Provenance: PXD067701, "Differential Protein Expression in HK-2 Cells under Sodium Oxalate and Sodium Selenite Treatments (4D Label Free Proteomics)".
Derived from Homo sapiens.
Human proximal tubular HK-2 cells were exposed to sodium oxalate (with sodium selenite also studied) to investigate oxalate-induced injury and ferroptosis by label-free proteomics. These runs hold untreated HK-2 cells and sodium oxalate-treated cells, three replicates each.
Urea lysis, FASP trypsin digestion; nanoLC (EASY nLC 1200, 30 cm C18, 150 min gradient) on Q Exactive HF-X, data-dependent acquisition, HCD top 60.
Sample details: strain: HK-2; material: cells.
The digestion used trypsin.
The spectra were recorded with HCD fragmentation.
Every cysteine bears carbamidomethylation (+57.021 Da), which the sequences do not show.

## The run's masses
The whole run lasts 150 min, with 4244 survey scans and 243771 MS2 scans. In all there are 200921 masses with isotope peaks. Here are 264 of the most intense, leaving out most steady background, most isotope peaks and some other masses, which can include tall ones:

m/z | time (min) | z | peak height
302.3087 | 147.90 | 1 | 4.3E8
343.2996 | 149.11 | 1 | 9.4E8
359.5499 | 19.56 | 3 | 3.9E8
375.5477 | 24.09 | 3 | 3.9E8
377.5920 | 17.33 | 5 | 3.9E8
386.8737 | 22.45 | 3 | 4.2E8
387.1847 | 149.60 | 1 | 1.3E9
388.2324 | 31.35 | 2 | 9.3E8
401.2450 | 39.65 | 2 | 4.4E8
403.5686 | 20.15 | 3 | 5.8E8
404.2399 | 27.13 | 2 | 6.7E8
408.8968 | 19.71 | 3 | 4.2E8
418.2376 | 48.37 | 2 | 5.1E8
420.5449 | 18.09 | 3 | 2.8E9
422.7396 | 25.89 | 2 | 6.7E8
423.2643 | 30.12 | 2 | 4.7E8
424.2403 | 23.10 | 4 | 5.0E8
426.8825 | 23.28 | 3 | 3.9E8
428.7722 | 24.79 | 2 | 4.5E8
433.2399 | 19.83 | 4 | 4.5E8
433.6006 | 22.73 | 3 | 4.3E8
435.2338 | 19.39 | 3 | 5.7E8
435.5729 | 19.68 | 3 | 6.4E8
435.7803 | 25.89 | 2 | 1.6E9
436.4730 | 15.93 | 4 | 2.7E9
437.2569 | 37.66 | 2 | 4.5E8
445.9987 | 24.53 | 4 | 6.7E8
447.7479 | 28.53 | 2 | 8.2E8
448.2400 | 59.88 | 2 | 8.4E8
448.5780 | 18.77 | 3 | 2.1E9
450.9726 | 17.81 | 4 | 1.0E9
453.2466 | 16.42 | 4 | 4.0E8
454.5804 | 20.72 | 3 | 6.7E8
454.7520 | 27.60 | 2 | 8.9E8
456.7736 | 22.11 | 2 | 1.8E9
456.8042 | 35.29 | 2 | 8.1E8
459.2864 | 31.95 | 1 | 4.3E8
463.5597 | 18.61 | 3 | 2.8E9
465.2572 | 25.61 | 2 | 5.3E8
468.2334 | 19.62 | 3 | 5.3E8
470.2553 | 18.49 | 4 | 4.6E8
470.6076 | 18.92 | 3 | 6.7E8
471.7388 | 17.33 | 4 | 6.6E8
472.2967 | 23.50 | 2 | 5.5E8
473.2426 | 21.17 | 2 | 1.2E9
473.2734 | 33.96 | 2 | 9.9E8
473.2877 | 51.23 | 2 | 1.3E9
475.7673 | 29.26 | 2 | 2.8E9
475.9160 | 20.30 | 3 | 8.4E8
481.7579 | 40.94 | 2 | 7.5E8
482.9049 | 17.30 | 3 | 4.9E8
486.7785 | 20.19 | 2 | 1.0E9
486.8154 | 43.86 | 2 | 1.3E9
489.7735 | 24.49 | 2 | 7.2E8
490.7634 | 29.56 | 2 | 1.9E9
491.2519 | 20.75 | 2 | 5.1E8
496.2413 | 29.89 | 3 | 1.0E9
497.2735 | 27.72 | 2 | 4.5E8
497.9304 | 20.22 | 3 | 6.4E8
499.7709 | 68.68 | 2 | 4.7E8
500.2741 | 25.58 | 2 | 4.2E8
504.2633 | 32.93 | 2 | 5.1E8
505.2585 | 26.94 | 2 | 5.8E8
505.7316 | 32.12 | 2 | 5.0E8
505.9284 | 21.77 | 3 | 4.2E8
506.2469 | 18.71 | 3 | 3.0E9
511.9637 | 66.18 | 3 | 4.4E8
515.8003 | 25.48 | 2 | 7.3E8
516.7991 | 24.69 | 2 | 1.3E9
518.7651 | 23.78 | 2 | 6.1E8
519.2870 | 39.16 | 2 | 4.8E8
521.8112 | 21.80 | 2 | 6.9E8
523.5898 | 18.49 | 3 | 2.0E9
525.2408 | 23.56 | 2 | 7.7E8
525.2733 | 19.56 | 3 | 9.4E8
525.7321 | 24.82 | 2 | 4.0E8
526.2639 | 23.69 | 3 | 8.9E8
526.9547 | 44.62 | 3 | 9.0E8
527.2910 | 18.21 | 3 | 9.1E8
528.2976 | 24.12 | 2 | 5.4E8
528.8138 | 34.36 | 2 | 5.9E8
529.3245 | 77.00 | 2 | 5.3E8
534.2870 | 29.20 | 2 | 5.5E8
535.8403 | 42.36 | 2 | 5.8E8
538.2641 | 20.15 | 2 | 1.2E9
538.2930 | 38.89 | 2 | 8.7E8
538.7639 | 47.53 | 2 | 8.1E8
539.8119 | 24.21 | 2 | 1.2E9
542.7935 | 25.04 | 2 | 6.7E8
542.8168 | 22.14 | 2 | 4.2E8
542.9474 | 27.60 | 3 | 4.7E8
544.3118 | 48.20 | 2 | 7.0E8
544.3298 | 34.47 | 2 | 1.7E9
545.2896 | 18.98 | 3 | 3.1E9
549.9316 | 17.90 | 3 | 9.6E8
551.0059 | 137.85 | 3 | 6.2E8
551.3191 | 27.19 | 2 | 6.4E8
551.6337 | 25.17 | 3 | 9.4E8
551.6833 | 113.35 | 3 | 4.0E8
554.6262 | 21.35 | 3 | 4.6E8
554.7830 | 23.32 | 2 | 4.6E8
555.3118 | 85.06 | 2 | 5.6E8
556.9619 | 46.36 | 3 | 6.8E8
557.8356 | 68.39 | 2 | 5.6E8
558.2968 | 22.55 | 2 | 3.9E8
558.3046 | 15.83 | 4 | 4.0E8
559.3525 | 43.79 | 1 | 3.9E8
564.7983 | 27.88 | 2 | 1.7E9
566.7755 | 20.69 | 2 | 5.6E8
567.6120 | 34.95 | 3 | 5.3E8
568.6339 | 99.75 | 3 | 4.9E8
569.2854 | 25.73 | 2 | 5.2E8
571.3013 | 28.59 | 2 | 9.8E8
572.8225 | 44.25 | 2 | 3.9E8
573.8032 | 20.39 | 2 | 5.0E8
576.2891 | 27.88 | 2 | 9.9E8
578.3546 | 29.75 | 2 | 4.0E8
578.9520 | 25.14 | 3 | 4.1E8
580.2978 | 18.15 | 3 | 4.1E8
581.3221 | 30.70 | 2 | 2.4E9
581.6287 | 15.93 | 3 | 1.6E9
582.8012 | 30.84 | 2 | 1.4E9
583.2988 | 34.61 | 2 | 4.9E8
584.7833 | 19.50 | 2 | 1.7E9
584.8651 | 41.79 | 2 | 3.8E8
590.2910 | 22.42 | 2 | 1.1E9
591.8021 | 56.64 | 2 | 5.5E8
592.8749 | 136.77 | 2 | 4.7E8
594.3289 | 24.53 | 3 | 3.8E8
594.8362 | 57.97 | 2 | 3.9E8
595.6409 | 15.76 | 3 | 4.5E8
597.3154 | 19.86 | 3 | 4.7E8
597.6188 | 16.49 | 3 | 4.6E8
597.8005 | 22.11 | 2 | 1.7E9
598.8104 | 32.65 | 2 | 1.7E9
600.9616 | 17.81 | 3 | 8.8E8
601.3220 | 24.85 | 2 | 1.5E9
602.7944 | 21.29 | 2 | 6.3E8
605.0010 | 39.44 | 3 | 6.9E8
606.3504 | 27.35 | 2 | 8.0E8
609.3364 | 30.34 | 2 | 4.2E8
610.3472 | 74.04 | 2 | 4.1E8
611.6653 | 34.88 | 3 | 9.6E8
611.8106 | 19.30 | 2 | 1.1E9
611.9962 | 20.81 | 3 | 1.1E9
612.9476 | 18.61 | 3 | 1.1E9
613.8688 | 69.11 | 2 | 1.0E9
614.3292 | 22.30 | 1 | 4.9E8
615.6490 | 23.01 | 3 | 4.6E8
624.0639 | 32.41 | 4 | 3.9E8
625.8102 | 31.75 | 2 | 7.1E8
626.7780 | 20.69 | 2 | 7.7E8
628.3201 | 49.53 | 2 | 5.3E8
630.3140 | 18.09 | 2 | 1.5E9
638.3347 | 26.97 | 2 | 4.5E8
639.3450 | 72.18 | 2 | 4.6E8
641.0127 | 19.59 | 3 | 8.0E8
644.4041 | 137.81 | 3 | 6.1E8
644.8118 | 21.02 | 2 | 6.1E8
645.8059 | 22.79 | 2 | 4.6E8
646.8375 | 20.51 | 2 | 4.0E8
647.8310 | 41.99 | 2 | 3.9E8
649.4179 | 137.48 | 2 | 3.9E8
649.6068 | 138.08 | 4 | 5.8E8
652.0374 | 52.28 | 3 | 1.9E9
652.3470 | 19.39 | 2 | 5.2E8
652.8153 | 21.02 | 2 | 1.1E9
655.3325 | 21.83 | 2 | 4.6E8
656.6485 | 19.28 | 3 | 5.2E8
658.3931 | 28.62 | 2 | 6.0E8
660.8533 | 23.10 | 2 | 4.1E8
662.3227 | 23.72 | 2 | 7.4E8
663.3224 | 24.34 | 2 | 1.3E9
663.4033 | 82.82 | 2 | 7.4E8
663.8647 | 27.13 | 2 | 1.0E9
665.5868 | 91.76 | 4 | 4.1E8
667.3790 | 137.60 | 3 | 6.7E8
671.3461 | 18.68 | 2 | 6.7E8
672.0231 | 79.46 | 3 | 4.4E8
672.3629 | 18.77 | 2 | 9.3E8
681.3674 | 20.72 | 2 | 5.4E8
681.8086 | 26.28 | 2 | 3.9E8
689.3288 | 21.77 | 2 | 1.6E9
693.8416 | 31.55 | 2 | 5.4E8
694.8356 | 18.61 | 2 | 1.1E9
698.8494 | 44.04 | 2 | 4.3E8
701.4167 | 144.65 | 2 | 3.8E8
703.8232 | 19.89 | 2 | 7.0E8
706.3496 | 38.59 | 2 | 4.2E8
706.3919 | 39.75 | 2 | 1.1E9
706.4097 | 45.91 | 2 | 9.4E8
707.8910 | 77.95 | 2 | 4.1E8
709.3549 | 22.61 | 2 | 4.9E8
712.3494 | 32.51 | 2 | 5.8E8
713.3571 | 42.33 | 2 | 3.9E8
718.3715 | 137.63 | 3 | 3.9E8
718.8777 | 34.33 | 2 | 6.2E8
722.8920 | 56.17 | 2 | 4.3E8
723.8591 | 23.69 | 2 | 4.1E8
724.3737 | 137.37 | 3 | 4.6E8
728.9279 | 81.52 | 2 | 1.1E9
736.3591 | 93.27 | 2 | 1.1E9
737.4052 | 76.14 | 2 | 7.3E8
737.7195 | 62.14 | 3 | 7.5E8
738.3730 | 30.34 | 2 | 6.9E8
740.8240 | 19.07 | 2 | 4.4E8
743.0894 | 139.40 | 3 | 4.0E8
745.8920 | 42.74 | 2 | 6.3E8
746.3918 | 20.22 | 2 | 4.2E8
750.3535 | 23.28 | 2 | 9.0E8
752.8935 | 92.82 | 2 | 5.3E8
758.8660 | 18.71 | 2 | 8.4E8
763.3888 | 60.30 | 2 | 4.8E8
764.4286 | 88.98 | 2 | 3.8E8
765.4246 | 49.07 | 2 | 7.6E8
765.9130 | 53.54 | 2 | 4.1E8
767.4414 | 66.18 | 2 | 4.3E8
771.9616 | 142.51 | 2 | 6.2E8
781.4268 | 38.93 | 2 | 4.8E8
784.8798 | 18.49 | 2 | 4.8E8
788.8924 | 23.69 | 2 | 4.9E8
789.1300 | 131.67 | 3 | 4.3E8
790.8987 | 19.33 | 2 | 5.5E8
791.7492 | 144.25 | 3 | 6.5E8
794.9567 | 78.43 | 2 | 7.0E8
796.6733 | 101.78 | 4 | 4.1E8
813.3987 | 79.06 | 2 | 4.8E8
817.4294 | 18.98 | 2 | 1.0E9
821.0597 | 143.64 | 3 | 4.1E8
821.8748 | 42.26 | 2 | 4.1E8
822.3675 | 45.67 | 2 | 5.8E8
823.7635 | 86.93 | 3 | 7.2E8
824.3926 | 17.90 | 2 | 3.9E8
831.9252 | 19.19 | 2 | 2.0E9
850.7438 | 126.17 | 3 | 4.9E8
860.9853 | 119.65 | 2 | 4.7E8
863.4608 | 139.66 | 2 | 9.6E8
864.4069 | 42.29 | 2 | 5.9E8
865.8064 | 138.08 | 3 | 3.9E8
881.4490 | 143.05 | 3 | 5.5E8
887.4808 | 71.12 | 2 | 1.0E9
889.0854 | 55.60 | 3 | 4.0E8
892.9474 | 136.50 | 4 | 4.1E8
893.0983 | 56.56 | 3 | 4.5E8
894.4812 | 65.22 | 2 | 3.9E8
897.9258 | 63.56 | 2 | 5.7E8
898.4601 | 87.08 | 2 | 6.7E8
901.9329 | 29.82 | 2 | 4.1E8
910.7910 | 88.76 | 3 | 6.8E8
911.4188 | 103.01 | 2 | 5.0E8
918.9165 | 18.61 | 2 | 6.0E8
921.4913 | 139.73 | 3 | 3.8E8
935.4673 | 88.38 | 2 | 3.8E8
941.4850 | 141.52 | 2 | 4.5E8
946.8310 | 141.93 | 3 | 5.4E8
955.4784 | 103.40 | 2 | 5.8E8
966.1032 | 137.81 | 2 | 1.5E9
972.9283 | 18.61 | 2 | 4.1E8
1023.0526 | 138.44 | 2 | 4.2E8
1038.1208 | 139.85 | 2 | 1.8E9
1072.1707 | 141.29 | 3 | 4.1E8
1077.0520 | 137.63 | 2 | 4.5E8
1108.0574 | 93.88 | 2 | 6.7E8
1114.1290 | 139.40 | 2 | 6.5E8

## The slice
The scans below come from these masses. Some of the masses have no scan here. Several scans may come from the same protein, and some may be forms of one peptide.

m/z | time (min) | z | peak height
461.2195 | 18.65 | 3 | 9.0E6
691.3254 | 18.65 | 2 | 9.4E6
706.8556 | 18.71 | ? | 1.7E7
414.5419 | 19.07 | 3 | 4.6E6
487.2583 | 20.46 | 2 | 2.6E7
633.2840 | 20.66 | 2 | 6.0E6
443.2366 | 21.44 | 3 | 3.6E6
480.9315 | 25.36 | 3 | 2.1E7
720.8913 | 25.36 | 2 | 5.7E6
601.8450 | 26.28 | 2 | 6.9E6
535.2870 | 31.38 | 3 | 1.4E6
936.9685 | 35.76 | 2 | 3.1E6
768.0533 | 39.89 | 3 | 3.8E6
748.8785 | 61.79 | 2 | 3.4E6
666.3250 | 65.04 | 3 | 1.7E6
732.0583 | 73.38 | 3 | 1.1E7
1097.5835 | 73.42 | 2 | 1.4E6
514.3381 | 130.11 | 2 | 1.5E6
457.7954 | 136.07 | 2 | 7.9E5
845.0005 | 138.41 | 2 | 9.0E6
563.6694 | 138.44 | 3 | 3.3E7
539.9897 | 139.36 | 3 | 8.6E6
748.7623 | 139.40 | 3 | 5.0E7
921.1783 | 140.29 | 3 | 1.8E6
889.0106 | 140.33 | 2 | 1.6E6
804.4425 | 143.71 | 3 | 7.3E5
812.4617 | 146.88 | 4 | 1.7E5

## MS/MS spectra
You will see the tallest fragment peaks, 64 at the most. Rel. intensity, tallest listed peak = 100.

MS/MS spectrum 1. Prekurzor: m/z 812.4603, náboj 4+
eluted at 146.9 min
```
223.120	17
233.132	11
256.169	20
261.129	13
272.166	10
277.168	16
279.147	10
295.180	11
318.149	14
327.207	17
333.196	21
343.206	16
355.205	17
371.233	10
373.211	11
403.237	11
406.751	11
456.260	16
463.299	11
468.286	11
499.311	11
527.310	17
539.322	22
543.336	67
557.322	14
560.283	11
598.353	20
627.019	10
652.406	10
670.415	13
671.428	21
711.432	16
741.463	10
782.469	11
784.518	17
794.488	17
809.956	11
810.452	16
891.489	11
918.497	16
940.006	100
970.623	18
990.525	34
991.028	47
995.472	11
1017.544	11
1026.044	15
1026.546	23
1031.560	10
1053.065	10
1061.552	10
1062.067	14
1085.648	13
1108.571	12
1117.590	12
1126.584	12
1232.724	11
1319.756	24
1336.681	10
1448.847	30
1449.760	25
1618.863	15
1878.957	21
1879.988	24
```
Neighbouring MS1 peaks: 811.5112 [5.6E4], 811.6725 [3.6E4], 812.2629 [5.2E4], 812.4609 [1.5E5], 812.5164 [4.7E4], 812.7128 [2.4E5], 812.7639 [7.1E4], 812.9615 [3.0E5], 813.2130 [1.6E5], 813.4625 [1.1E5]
First choice: TISALAIAALAEAATPYGIESFDSVLKPLWK (firm, 99%)
Labelled peaks:
m/z 256.169: int ALA
m/z 272.166: y4++
m/z 318.149: int PYG
m/z 327.207: int AIAA
m/z 333.196: y2
m/z 355.205: b4-H2O
m/z 373.211: b4
m/z 468.286: b5-H2O
m/z 539.322: b6-H2O
m/z 543.336: y4
m/z 557.322: b6
m/z 627.019: y16+++
m/z 652.406: b7-H2O
m/z 670.415: b7
m/z 671.428: y5
m/z 741.463: b8
m/z 784.518: y6
m/z 794.488: b9-H2O
m/z 809.956: y14++
m/z 810.452: y14++ M+1
m/z 891.489: y15++
m/z 940.006: y16++
m/z 970.623: y8
m/z 990.525: y17++
m/z 991.028: y17++ M+1
m/z 1017.544: y18-NH3++
m/z 1026.044: y18++
m/z 1026.546: y18++ M+1
m/z 1053.065: y19-NH3++
m/z 1061.552: y19++
m/z 1085.648: y9
m/z 1117.590: y20-NH3++
m/z 1232.724: y10
m/z 1319.756: y11
m/z 1618.863: y14

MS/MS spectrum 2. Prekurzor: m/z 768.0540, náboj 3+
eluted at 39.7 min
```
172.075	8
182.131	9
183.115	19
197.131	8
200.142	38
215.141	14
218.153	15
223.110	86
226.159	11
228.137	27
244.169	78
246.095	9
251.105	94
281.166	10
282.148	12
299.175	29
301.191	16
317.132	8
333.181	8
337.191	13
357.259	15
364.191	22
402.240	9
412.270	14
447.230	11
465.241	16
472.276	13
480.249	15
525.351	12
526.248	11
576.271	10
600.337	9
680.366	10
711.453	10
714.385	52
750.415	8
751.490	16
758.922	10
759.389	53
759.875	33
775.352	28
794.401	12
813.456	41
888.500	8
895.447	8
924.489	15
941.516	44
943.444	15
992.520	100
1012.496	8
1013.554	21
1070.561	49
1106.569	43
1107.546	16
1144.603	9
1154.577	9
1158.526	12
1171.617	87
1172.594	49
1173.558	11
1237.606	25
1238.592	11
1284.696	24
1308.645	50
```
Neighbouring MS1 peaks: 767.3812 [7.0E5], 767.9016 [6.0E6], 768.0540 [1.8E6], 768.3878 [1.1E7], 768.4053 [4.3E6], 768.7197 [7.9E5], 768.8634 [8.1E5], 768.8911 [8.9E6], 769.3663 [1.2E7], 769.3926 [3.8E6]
First choice: SRWDETPASQMGGSTPVLTPGK (good, 85%)
Labelled peaks:
m/z 301.191: y3
m/z 402.240: y4
m/z 680.366: y14++
m/z 711.453: y7
m/z 775.352: b6
m/z 943.444: b8
m/z 1013.554: y11
m/z 1144.603: y12
m/z 1158.526: b10

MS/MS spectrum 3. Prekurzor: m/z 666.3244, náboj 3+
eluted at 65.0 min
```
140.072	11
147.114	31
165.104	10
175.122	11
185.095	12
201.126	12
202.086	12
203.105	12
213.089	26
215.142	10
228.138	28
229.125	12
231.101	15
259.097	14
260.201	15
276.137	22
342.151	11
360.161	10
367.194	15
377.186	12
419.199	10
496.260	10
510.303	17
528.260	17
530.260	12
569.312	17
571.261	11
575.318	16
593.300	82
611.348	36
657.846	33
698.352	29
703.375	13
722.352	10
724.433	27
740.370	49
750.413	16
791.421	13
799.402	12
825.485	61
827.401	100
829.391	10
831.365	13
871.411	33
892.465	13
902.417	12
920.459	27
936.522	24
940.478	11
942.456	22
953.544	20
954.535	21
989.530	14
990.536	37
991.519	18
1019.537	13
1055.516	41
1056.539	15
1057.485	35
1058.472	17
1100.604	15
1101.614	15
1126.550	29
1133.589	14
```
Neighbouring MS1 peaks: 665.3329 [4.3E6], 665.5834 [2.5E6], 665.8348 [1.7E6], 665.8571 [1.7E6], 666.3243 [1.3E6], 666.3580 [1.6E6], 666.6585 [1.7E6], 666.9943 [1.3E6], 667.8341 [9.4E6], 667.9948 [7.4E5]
First choice: RPLSDEELDAMFPEGYK (firm, 99%)
Labelled peaks:
m/z 147.114: y1
m/z 175.122: b3-H2O++
m/z 528.260: b9++
m/z 569.312: b5
m/z 593.300: y5
m/z 698.352: b6
m/z 722.352: y6-H2O
m/z 740.370: y6
m/z 799.402: a7
m/z 827.401: b7
m/z 871.411: y7
m/z 940.478: b8
m/z 942.456: y8
m/z 1055.516: b9
m/z 1057.485: y9
m/z 1126.550: b10

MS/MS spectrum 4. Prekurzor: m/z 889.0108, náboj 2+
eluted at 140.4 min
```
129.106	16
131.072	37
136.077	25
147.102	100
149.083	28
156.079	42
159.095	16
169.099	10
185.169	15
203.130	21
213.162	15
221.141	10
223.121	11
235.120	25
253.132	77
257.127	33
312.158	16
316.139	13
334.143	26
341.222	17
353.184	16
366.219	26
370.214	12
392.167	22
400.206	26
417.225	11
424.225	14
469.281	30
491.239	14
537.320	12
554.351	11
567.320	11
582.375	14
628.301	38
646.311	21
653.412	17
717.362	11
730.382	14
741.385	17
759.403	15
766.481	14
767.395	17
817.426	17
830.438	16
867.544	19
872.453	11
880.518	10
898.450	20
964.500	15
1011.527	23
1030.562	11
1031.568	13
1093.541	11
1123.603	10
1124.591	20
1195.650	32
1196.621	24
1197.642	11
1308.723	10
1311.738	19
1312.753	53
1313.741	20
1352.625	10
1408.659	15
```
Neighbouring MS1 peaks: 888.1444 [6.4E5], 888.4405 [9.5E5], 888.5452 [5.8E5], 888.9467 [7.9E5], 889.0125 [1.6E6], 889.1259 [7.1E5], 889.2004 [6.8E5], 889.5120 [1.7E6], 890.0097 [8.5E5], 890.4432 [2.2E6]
First choice: IVQQIAILMGCAILPH (firm, 99%)
Labelled peaks:
m/z 156.079: y1
m/z 185.169: a2
m/z 213.162: b2
m/z 235.120: y2-H2O
m/z 253.132: y2
m/z 341.222: b3
m/z 366.219: y3
m/z 370.214: int QQI
m/z 469.281: b4
m/z 582.375: b5
m/z 653.412: b6
m/z 766.481: b7
m/z 767.395: y7
m/z 898.450: y8
m/z 1011.527: y9
m/z 1124.591: y10
m/z 1195.650: y11
m/z 1308.723: y12

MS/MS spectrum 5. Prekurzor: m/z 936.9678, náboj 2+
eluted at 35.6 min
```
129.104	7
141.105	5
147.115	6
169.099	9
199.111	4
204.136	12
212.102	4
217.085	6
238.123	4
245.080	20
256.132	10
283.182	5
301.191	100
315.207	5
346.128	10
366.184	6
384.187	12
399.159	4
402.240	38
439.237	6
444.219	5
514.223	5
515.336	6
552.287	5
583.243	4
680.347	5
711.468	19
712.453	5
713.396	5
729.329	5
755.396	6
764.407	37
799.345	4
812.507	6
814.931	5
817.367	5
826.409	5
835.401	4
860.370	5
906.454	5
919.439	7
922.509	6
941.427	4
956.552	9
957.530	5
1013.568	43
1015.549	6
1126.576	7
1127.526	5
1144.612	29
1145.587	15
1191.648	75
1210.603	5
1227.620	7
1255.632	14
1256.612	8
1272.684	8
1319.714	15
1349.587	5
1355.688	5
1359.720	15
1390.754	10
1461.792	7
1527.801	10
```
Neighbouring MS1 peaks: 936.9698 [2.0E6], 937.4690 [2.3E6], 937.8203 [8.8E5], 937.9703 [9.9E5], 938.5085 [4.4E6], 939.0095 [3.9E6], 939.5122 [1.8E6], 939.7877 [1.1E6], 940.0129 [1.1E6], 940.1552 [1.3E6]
Relative to scan 2, this peptide measures about 429.22 Da lighter. Shared peaks include scan 2's y3, y4, y11 and y12. Moved by the same mass: that scan's b6 to 346.128 (b3 here), b8 to 514.223 (b5 here).
First choice: DETPASQMGGSTPVLTPGK (firm, 99%)
Labelled peaks:
m/z 129.104: y1-H2O
m/z 141.105: int PA-CO
m/z 147.115: y1
m/z 169.099: int PA
m/z 199.111: int TP
m/z 204.136: y2
m/z 217.085: a2
m/z 238.123: int PAS-H2O
m/z 245.080: b2
m/z 256.132: int PAS
m/z 283.182: y3-H2O
m/z 301.191: y3
m/z 346.128: b3
m/z 402.240: y4
m/z 514.223: b5
m/z 583.243: b6-H2O
m/z 680.347: y14++
m/z 755.396: y16-H2O++
m/z 764.407: y16++
m/z 812.507: y8
m/z 814.931: y17++
m/z 860.370: b8
m/z 956.552: y10
m/z 1013.568: y11
m/z 1144.612: y12
m/z 1255.632: y13-NH3
m/z 1272.684: y13
m/z 1359.720: y14
m/z 1527.801: y16

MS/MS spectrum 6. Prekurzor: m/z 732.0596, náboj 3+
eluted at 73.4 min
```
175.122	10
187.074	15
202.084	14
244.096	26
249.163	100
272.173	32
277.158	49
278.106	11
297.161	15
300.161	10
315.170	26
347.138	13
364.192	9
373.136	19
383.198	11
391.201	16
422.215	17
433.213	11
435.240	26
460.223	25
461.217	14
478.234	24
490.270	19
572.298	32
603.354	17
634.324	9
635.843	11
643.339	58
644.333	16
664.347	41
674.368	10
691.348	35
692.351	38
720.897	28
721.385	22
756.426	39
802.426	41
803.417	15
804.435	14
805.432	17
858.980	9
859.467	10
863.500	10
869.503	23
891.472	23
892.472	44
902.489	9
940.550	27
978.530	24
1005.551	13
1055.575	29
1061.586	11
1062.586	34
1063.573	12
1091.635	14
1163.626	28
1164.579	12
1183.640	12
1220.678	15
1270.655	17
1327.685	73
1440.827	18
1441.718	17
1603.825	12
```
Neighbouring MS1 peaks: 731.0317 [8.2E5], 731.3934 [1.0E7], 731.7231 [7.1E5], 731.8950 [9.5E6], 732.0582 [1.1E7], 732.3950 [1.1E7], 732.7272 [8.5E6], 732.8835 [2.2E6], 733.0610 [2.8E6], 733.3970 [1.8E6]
First choice: IYNSIYIGSQDALIAHYPR (firm, 99%)
Labelled peaks:
m/z 175.122: y1
m/z 187.074: int DA
m/z 202.084: int NS
m/z 244.096: int QD
m/z 249.163: a2
m/z 272.173: y2
m/z 277.158: b2
m/z 297.161: int NSI-H2O
m/z 300.161: int DAL
m/z 315.170: int NSI
m/z 364.192: int SIY
m/z 391.201: b3
m/z 435.240: y3
m/z 460.223: b4-H2O
m/z 461.217: b4-NH3
m/z 478.234: b4
m/z 572.298: y4
m/z 635.843: y11++
m/z 643.339: y5
m/z 664.347: y12++
m/z 720.897: y13++
m/z 756.426: y6
m/z 802.426: y14++
m/z 858.980: y15++
m/z 869.503: y7
m/z 902.489: y16++
m/z 940.550: y8
m/z 1055.575: y9
m/z 1183.640: y10
m/z 1270.655: y11
m/z 1327.685: y12
m/z 1603.825: y14

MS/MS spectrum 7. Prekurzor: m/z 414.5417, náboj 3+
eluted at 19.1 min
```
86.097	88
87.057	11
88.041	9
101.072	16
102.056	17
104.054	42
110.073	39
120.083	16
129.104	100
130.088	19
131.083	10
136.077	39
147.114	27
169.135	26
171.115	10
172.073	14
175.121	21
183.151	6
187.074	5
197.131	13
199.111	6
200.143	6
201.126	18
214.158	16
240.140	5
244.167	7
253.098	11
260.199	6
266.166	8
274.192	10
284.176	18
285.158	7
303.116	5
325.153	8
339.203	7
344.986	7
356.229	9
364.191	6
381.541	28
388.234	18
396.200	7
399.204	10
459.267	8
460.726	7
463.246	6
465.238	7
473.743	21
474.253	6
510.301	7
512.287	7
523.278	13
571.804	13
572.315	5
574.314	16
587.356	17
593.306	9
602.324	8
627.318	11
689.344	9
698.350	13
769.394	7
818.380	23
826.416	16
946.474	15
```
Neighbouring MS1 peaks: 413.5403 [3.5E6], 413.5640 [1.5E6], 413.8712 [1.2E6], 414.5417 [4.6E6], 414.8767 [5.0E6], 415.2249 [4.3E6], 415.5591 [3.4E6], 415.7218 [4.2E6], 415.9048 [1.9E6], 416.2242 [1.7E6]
First choice: MGNLGAADIDHK (firm, 99%)
Labelled peaks:
m/z 86.097: Imm-L/I
m/z 87.057: Imm-N
m/z 88.041: Imm-D
m/z 104.054: Imm-M
m/z 110.073: Imm-H
m/z 129.104: y1-H2O
m/z 130.088: y1-NH3
m/z 147.114: y1
m/z 266.166: y2-H2O
m/z 284.176: y2
m/z 285.158: int GNL
m/z 303.116: b3
m/z 399.204: y3
m/z 512.287: y4
m/z 627.318: y5
m/z 698.350: y6
m/z 769.394: y7
m/z 826.416: y8

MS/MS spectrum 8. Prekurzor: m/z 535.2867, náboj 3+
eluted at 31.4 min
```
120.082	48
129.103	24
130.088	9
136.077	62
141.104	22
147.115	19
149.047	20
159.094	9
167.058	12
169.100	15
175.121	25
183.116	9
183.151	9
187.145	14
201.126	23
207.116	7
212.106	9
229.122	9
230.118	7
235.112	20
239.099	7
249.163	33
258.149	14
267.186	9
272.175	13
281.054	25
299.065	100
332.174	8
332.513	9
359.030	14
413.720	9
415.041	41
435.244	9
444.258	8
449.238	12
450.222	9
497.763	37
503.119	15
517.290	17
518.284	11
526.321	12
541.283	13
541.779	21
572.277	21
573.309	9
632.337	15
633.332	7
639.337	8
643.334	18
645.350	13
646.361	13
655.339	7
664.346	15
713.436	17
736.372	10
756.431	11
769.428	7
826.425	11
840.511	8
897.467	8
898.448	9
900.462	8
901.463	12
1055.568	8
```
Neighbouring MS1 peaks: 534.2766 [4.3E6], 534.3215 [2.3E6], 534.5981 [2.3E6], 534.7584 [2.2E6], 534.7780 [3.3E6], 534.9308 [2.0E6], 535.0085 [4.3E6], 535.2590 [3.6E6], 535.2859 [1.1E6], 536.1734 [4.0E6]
Against scan 6, this peptide measures about 590.32 Da lighter. Shared peaks include scan 6's y1, y2, y3, y5, y6, y9 and y12++.
First choice: YIGSQDALIAHYPR (good, 85%)
Labelled peaks:
m/z 136.077: Imm-Y
m/z 175.121: y1
m/z 249.163: a2
m/z 272.175: y2
m/z 435.244: y3
m/z 643.334: y5
m/z 655.339: y12-H2O++
m/z 664.346: y12++
m/z 756.431: y6
m/z 1055.568: y9

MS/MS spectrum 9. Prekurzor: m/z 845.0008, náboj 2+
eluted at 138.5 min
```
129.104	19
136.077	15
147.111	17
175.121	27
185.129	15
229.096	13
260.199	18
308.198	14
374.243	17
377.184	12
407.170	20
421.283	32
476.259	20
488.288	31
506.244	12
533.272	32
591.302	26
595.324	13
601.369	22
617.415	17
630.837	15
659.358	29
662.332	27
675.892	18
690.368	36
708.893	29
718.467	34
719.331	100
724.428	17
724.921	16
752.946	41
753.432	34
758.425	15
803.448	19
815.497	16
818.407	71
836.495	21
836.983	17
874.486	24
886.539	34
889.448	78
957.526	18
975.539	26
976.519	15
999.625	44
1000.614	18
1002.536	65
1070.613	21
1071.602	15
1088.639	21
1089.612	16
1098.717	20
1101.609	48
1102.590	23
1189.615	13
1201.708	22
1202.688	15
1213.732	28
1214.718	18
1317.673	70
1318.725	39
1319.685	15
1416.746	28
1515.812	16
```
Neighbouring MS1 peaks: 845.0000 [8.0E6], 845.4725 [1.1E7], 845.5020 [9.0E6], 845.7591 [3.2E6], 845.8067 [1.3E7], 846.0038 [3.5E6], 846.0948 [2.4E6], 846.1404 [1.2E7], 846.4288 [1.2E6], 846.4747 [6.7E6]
First choice: AIGPHDVLATLLNNLK (firm, 99%)
Labelled peaks:
m/z 129.104: y1-H2O
m/z 147.111: y1
m/z 185.129: b2
m/z 260.199: y2
m/z 374.243: y3
m/z 407.170: int GPHD
m/z 476.259: b5
m/z 488.288: y4
m/z 591.302: b6
m/z 601.369: y5
m/z 675.892: y12++
m/z 690.368: b7
m/z 724.428: y13++
m/z 752.946: y14++
m/z 803.448: b8
m/z 815.497: y7
m/z 836.495: parent-NH3++
m/z 874.486: b9
m/z 886.539: y8
m/z 957.526: b10-H2O
m/z 975.539: b10
m/z 999.625: y9
m/z 1070.613: b11-H2O
m/z 1088.639: b11
m/z 1098.717: y10
m/z 1201.708: b12
m/z 1213.732: y11

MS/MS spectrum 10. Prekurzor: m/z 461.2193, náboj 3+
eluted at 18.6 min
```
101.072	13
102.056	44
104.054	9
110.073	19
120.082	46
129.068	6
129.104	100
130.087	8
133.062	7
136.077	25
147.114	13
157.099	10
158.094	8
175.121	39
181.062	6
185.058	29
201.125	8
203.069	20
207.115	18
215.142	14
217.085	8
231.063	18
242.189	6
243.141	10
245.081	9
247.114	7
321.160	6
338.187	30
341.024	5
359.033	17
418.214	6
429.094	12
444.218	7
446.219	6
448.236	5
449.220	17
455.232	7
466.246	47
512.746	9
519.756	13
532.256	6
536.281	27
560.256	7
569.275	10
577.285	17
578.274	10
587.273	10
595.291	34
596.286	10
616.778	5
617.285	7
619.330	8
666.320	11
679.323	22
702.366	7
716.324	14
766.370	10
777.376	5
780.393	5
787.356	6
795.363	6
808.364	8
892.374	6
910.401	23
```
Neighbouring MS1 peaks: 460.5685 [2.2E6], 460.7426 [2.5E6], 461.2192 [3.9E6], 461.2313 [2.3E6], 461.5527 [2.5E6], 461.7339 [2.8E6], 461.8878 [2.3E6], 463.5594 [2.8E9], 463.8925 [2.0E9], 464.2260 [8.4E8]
First choice: DDLKDEAEQYR (firm, 99%)
Labelled peaks:
m/z 101.072: Imm-Q
m/z 102.056: Imm-E
m/z 136.077: Imm-Y
m/z 158.094: y1-NH3
m/z 175.121: y1
m/z 203.069: a2
m/z 231.063: b2
m/z 321.160: y2-NH3
m/z 338.187: y2
m/z 448.236: y3-H2O
m/z 449.220: y3-NH3
m/z 466.246: y3
m/z 519.756: y8++
m/z 577.285: y4-H2O
m/z 587.273: b5
m/z 595.291: y4
m/z 716.324: b6
m/z 787.356: b7
m/z 910.401: y7

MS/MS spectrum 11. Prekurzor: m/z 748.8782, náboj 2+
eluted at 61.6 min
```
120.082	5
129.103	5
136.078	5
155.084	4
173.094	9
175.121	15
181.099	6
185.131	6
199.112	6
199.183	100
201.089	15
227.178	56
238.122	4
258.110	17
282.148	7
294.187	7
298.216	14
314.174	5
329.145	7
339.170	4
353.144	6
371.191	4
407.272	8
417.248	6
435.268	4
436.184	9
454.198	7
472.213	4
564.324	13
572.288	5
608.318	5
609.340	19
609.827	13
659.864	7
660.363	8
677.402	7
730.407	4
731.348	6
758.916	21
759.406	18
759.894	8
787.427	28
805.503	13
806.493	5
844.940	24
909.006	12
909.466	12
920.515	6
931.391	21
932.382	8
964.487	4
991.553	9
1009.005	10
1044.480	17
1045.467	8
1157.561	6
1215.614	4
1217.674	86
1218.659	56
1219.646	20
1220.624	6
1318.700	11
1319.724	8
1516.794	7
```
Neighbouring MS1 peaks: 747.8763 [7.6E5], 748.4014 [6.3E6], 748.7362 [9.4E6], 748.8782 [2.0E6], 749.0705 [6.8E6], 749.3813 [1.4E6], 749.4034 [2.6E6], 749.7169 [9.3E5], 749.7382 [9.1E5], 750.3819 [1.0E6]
First choice: EPLLIDEDYYAR (good, 85%)
Labelled peaks:
m/z 136.078: Imm-Y
m/z 175.121: y1
m/z 199.112: a2
m/z 435.268: b4-H2O
m/z 572.288: y4
m/z 931.391: y7
m/z 1044.480: y8
m/z 1157.561: y9

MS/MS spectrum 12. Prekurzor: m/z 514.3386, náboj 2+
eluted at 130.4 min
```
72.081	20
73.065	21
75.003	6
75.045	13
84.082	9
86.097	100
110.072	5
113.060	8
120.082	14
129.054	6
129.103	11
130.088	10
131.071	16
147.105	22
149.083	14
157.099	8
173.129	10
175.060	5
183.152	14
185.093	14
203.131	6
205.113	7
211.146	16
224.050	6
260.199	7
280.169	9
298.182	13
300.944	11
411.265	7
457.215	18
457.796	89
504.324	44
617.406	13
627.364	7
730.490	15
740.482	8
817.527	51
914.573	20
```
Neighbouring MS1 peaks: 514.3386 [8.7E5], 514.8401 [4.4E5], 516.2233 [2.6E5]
First choice: IPSLLPFLK (fair, 70%) or LPSLIPFIK (speculative, 25%)
These differ only by I and L, which have the same mass.
Labelled peaks (best match):
m/z 84.082: Imm-K-NH3
m/z 86.097: Imm-L/I
m/z 120.082: Imm-F
m/z 129.103: y1-H2O
m/z 130.088: y1-NH3
m/z 157.099: int PS-CO
m/z 183.152: a2
m/z 185.093: int PS
m/z 211.146: b2
m/z 260.199: y2
m/z 280.169: b3-H2O
m/z 298.182: b3
m/z 411.265: b4
m/z 457.796: y8++
m/z 504.324: y4
m/z 617.406: y5
m/z 730.490: y6
m/z 817.527: y7
m/z 914.573: y8

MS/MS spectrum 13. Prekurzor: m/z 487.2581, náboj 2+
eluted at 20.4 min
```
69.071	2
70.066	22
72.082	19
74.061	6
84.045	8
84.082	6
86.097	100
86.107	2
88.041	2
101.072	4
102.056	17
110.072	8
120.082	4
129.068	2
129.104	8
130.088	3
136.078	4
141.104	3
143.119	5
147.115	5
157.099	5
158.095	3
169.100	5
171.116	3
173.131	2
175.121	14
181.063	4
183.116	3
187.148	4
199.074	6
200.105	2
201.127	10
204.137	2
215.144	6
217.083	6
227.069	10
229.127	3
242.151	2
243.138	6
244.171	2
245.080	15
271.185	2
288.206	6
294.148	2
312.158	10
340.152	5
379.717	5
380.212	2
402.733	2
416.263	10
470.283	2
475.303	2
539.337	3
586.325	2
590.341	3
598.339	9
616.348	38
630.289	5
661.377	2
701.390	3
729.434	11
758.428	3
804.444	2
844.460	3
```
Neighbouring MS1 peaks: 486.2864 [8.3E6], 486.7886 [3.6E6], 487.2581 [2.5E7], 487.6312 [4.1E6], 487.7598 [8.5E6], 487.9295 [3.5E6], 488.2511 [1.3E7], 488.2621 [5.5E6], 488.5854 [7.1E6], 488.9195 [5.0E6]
First choice: EDIEAQIR (firm, 99%)
Labelled peaks:
m/z 84.045: Imm-E-H2O
m/z 86.097: Imm-L/I
m/z 88.041: Imm-D
m/z 101.072: Imm-Q
m/z 102.056: a1
m/z 158.095: y1-NH3
m/z 175.121: y1
m/z 200.105: int AQ
m/z 215.144: int IE-CO
m/z 217.083: a2
m/z 227.069: b2-H2O
m/z 242.151: int QI
m/z 243.138: int IE
m/z 245.080: b2
m/z 288.206: y2
m/z 340.152: b3-H2O
m/z 416.263: y3
m/z 598.339: y5-H2O
m/z 616.348: y5
m/z 729.434: y6
m/z 844.460: y7

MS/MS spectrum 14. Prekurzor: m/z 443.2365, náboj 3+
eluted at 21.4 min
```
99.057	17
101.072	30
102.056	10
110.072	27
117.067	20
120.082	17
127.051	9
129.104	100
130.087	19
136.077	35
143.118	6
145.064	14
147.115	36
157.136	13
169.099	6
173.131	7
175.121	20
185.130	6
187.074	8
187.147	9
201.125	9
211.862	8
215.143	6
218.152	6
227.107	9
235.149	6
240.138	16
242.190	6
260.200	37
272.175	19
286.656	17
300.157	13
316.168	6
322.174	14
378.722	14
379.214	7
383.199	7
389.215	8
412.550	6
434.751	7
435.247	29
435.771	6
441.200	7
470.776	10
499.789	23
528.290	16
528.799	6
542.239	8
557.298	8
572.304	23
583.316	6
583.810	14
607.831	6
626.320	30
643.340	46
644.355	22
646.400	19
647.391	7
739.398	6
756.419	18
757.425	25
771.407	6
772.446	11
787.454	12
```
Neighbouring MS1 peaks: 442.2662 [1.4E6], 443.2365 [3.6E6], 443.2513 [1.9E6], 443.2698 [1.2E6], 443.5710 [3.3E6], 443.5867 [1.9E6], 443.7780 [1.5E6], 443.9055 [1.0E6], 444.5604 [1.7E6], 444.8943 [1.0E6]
Against scan 8, this peptide measures about 276.15 Da lighter. Recurring here: that scan's y1, y2, y5 and y6.
First choice: GSQDALIAHYPR (firm, 99%)
Labelled peaks:
m/z 101.072: Imm-Q
m/z 110.072: Imm-H
m/z 117.067: a2
m/z 127.051: b2-H2O
m/z 136.077: Imm-Y
m/z 145.064: b2
m/z 175.121: y1
m/z 272.175: y2
m/z 286.656: y4++
m/z 300.157: int DAL
m/z 322.174: y5++
m/z 378.722: y6++
m/z 435.247: y7++
m/z 470.776: y8++
m/z 528.290: y9++
m/z 572.304: y4
m/z 583.316: y10-H2O++
m/z 583.810: y10-NH3++
m/z 626.320: y5-NH3
m/z 643.340: y5
m/z 739.398: y6-NH3
m/z 756.419: y6

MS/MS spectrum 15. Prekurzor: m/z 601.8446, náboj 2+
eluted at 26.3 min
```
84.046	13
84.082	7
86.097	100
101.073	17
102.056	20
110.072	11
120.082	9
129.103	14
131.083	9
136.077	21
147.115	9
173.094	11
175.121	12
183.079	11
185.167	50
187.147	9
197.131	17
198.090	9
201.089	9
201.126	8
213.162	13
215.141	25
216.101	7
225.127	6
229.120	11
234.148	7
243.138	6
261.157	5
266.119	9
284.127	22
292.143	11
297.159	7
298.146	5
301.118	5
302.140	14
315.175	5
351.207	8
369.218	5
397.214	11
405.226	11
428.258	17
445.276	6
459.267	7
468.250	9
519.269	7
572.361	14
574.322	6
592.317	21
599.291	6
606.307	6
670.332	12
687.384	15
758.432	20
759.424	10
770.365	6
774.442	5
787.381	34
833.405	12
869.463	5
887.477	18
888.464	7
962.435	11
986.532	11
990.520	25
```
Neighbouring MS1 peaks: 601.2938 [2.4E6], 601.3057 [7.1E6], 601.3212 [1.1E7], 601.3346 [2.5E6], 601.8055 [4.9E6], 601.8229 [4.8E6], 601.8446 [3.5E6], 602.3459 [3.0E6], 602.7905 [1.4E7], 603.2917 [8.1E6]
First choice: LVDTTVELANK (good, 85%)
Labelled peaks:
m/z 84.046: Imm-E-H2O
m/z 84.082: Imm-K-NH3
m/z 86.097: Imm-L/I
m/z 102.056: Imm-E
m/z 129.103: y1-H2O
m/z 147.115: y1
m/z 185.167: a2
m/z 213.162: b2
m/z 261.157: y2
m/z 315.175: y3-NH3
m/z 428.258: y4-NH3
m/z 445.276: y4
m/z 574.322: y5
m/z 774.442: y7
m/z 990.520: y9

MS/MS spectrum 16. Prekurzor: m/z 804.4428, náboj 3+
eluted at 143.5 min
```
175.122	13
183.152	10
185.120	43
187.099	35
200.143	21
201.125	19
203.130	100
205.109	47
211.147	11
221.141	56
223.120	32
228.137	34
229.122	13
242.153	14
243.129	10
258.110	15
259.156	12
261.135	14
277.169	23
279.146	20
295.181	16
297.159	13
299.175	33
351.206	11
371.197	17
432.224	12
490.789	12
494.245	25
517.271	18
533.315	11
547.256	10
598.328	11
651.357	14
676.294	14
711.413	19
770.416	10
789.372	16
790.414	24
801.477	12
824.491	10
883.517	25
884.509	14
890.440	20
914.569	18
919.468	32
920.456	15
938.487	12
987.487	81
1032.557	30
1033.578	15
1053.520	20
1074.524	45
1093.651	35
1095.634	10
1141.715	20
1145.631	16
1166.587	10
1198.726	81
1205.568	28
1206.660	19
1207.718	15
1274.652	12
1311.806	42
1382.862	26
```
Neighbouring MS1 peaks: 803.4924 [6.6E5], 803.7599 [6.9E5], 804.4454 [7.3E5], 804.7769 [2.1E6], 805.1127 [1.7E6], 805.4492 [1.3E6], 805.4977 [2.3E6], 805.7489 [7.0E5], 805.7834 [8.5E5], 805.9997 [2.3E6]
First choice: GPLFNQILPLLMSPTLEDQER (good, 90%)
Labelled peaks:
m/z 175.122: y1
m/z 432.224: y3
m/z 494.245: y8++
m/z 547.256: y4
m/z 676.294: y5
m/z 770.416: b7
m/z 789.372: y6
m/z 883.517: b8
m/z 890.440: y7
m/z 987.487: y8
m/z 1074.524: y9
m/z 1093.651: b10
m/z 1205.568: y10

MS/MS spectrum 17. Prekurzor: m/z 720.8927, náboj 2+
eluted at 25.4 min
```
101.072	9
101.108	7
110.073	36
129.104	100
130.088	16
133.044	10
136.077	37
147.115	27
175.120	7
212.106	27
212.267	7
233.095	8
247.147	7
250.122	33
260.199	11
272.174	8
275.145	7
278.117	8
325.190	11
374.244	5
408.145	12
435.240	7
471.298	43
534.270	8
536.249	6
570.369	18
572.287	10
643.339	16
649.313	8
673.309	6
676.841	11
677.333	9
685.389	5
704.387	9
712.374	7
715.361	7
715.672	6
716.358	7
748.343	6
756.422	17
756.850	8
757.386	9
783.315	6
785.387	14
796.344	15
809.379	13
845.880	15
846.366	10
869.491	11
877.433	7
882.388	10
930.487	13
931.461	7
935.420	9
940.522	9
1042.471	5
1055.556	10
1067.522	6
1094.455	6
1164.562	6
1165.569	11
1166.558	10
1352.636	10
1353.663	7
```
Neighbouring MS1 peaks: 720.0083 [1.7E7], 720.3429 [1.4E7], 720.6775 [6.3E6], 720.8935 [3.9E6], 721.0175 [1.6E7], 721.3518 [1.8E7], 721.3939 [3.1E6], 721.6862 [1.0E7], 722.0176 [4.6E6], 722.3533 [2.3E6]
Compared with scan 14, this peptide measures about 113.08 Da heavier. Recurring here: scan 14's y1, y2, y5 and y6.
First choice: IGSQDALIAHYPR (good, 95%)
Labelled peaks:
m/z 101.072: Imm-Q
m/z 110.073: Imm-H
m/z 136.077: Imm-Y
m/z 175.120: y1
m/z 272.174: y2
m/z 435.240: y3
m/z 572.287: y4
m/z 643.339: y5
m/z 712.374: parent-NH3++
m/z 756.422: y6
m/z 869.491: y7
m/z 940.522: y8
m/z 1055.556: y9

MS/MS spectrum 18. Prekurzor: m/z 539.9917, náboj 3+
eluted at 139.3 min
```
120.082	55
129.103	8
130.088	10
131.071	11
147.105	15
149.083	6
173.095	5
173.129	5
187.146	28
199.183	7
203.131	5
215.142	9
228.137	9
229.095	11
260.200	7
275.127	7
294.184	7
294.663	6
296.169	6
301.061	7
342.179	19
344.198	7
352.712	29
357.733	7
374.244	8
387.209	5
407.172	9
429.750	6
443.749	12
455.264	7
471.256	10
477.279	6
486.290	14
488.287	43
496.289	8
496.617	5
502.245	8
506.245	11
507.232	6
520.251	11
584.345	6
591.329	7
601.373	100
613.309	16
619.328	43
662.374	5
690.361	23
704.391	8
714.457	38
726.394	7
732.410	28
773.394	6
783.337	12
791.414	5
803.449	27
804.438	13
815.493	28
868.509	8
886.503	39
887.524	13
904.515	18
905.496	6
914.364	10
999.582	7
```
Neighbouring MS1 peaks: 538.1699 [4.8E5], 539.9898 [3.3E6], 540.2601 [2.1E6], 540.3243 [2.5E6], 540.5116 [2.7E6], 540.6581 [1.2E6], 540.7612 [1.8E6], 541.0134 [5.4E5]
Compared with scan 9, the neutral mass is about 71.03 Da lighter. Recurring here: that scan's y2, y3, y4 and y5. Shifted by that mass: that scan's b7 to 619.328 (b6 here), b8 to 732.410 (b7 here), b9 to 803.449 (b8 here).
First choice: IGPHDVLATLLNNLK (firm, 99%)
Labelled peaks:
m/z 129.103: y1-H2O
m/z 130.088: y1-NH3
m/z 173.095: int AT
m/z 187.146: int TL-CO
m/z 215.142: int TL
m/z 228.137: int LN
m/z 229.095: int NN
m/z 260.200: y2
m/z 342.179: int LNN
m/z 357.733: y6++
m/z 374.244: y3
m/z 407.172: int GPHD
m/z 443.749: b9-H2O++
m/z 455.264: int LLNN
m/z 471.256: y4-NH3
m/z 488.287: y4
m/z 502.245: b5-H2O
m/z 520.251: b5
m/z 584.345: y5-NH3
m/z 591.329: a6
m/z 601.373: y5
m/z 619.328: b6
m/z 714.457: y6
m/z 732.410: b7
m/z 803.449: b8

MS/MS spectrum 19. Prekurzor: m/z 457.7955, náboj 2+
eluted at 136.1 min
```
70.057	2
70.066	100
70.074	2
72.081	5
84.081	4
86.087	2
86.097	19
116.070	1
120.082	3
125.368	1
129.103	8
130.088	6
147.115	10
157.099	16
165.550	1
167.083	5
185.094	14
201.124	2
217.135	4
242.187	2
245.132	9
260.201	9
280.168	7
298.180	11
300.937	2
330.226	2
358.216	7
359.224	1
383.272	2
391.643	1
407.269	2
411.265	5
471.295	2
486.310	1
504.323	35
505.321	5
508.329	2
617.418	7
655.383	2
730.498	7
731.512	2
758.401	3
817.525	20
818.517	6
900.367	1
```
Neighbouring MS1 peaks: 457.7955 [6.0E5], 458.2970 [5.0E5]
First choice: PSLLPFLK (fair, 70%) or PSLIPFIK (speculative, 25%)
These differ only by I and L, which have the same mass.
Labelled peaks (best match):
m/z 70.066: Imm-P
m/z 84.081: Imm-K-NH3
m/z 86.097: Imm-L/I
m/z 120.082: Imm-F
m/z 129.103: y1-H2O
m/z 130.088: y1-NH3
m/z 147.115: y1
m/z 157.099: a2
m/z 167.083: b2-H2O
m/z 185.094: b2
m/z 201.124: int SL
m/z 217.135: int PF-CO
m/z 242.187: y2-H2O
m/z 245.132: int PF
m/z 260.201: y2
m/z 280.168: b3-H2O
m/z 298.180: b3
m/z 358.216: int LPF
m/z 383.272: a4
m/z 407.269: y3
m/z 411.265: b4
m/z 486.310: y4-H2O
m/z 504.323: y4
m/z 617.418: y5
m/z 655.383: b6
m/z 730.498: y6
m/z 817.525: y7

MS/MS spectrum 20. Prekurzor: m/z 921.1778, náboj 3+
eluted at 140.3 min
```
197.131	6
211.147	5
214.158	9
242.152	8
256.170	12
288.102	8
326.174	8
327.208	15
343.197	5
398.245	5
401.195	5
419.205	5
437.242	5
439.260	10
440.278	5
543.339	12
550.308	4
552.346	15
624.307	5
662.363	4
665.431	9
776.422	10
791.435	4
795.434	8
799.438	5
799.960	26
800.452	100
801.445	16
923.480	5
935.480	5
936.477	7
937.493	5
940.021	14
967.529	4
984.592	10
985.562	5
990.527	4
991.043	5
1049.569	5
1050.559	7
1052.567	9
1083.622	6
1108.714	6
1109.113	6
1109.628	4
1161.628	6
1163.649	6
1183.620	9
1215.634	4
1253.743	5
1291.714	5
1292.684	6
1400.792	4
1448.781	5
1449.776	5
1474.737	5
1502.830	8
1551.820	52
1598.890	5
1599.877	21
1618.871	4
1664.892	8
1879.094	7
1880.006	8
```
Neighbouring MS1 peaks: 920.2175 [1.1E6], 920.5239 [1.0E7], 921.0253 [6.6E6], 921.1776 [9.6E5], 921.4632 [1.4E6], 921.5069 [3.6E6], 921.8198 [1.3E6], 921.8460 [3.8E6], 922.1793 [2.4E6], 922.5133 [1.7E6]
Compared with scan 1, this peptide measures about 485.30 Da lighter. Shared peaks include that scan's y4, y14, y16++ and y17++. Shifted by that mass: scan 1's b8 to 256.170 (b3 here).
First choice: AIAALAEAATPYGIESFDSVLKPLWK (good, 85%)
Labelled peaks:
m/z 256.170: b3
m/z 327.208: b4
m/z 440.278: b5
m/z 543.339: y4
m/z 801.445: y14-NH3++
m/z 940.021: y16++
m/z 990.527: y17++
m/z 1052.567: y19-H2O++
m/z 1161.628: y21++
m/z 1448.781: y12
m/z 1449.776: y12 M+1
m/z 1618.871: y14

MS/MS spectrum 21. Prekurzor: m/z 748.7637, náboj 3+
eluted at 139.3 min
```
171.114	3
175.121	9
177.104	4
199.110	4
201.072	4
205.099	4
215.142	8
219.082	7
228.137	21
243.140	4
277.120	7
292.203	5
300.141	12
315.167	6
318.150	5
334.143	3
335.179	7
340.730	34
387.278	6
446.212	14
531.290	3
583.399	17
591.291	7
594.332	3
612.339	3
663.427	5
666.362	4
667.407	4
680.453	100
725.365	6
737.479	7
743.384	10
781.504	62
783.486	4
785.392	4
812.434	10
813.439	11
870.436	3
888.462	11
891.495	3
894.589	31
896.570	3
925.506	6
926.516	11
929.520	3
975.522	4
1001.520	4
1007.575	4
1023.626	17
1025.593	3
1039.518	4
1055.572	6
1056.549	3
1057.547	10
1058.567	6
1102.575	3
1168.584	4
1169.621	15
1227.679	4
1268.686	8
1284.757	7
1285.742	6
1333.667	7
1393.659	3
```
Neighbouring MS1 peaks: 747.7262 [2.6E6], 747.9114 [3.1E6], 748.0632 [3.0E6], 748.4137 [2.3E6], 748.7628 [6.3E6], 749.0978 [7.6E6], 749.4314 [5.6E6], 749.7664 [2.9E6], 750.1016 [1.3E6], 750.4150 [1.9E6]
First choice: unknown

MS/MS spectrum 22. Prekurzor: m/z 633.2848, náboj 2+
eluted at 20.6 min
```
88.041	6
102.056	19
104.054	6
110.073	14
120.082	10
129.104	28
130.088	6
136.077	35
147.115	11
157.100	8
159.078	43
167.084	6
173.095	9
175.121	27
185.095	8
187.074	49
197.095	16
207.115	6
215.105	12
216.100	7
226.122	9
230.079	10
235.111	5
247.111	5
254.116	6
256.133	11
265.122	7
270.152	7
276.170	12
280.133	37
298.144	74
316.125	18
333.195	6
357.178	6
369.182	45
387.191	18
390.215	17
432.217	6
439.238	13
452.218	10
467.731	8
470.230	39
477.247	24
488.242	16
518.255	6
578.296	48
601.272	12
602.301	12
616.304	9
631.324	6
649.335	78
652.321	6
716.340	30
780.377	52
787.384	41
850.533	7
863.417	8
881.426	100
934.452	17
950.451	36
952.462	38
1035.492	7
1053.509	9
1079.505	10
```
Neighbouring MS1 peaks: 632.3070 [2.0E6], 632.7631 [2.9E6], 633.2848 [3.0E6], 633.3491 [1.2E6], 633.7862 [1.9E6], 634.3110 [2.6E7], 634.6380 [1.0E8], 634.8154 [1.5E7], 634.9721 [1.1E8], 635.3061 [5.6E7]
First choice: DAEYANYYTR (firm, 99%)
Labelled peaks:
m/z 88.041: a1
m/z 102.056: Imm-E
m/z 136.077: Imm-Y
m/z 159.078: a2
m/z 175.121: y1
m/z 187.074: b2
m/z 276.170: y2
m/z 439.238: y3
m/z 602.301: y4
m/z 716.340: y5
m/z 787.384: y6
m/z 950.451: y7

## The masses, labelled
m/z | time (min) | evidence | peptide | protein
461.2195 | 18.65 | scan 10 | DDLKDEAEQYR | SF3B1
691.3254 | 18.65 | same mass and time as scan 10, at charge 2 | DDLKDEAEQYR | SF3B1
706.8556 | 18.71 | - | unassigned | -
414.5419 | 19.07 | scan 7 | MGNLGAADIDHK | SF3B1
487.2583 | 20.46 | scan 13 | EDIEAQIR | SF3B1
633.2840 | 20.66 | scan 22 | DAEYANYYTR | SF3B1
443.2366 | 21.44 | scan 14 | GSQDALIAHYPR | SF3B1
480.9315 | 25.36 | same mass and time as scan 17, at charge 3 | IGSQDALIAHYPR | SF3B1
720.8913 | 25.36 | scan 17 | IGSQDALIAHYPR | SF3B1
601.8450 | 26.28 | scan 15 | LVDTTVELANK | SF3B1
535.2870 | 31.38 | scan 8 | YIGSQDALIAHYPR | SF3B1
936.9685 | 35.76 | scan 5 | DETPASQMGGSTPVLTPGK | SF3B1
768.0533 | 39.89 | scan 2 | SRWDETPASQMGGSTPVLTPGK | SF3B1
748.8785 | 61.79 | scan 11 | EPLLIDEDYYAR | SF3B1
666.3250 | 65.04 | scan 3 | RPLSDEELDAMFPEGYK | SF3B1
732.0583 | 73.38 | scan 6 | IYNSIYIGSQDALIAHYPR | SF3B1
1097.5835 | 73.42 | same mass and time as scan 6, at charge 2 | IYNSIYIGSQDALIAHYPR | SF3B1
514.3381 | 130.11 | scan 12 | IPSLLPFLK (I or L uncertain) | SF3B1 (or a close relative)
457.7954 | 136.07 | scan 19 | PSLLPFLK (I or L uncertain) | SF3B1 (or a close relative)
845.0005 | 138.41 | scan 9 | AIGPHDVLATLLNNLK | SF3B1
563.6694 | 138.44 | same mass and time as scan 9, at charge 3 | AIGPHDVLATLLNNLK | SF3B1
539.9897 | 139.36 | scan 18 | IGPHDVLATLLNNLK | SF3B1
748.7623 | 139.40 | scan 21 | unassigned | -
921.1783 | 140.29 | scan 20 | AIAALAEAATPYGIESFDSVLKPLWK | SF3B1
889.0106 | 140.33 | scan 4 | IVQQIAILMGCAILPH | SF3B1
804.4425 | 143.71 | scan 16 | GPLFNQILPLLMSPTLEDQER | SF3B1
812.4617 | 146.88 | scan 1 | TISALAIAALAEAATPYGIESFDSVLKPLWK | SF3B1

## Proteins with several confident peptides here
- Scans 1, 2, 3, 4, 5, 6, 7, 8, 9, 10, 11, 12, 13, 14, 15, 16, 17, 18, 19, 20 and 22: 21 peptides of Splicing factor 3B subunit 1 (SF3B1, O75533). These scans cover residues 9-16, 336-357, 397-413, 529-549, 579-590, 641-649, 667-682, 703-733, 758-767, 833-843, 855-865, 876-887, 1087-1102 and 1268-1286 of its 1304 residues. 2 of the peptides could also come from a close relative.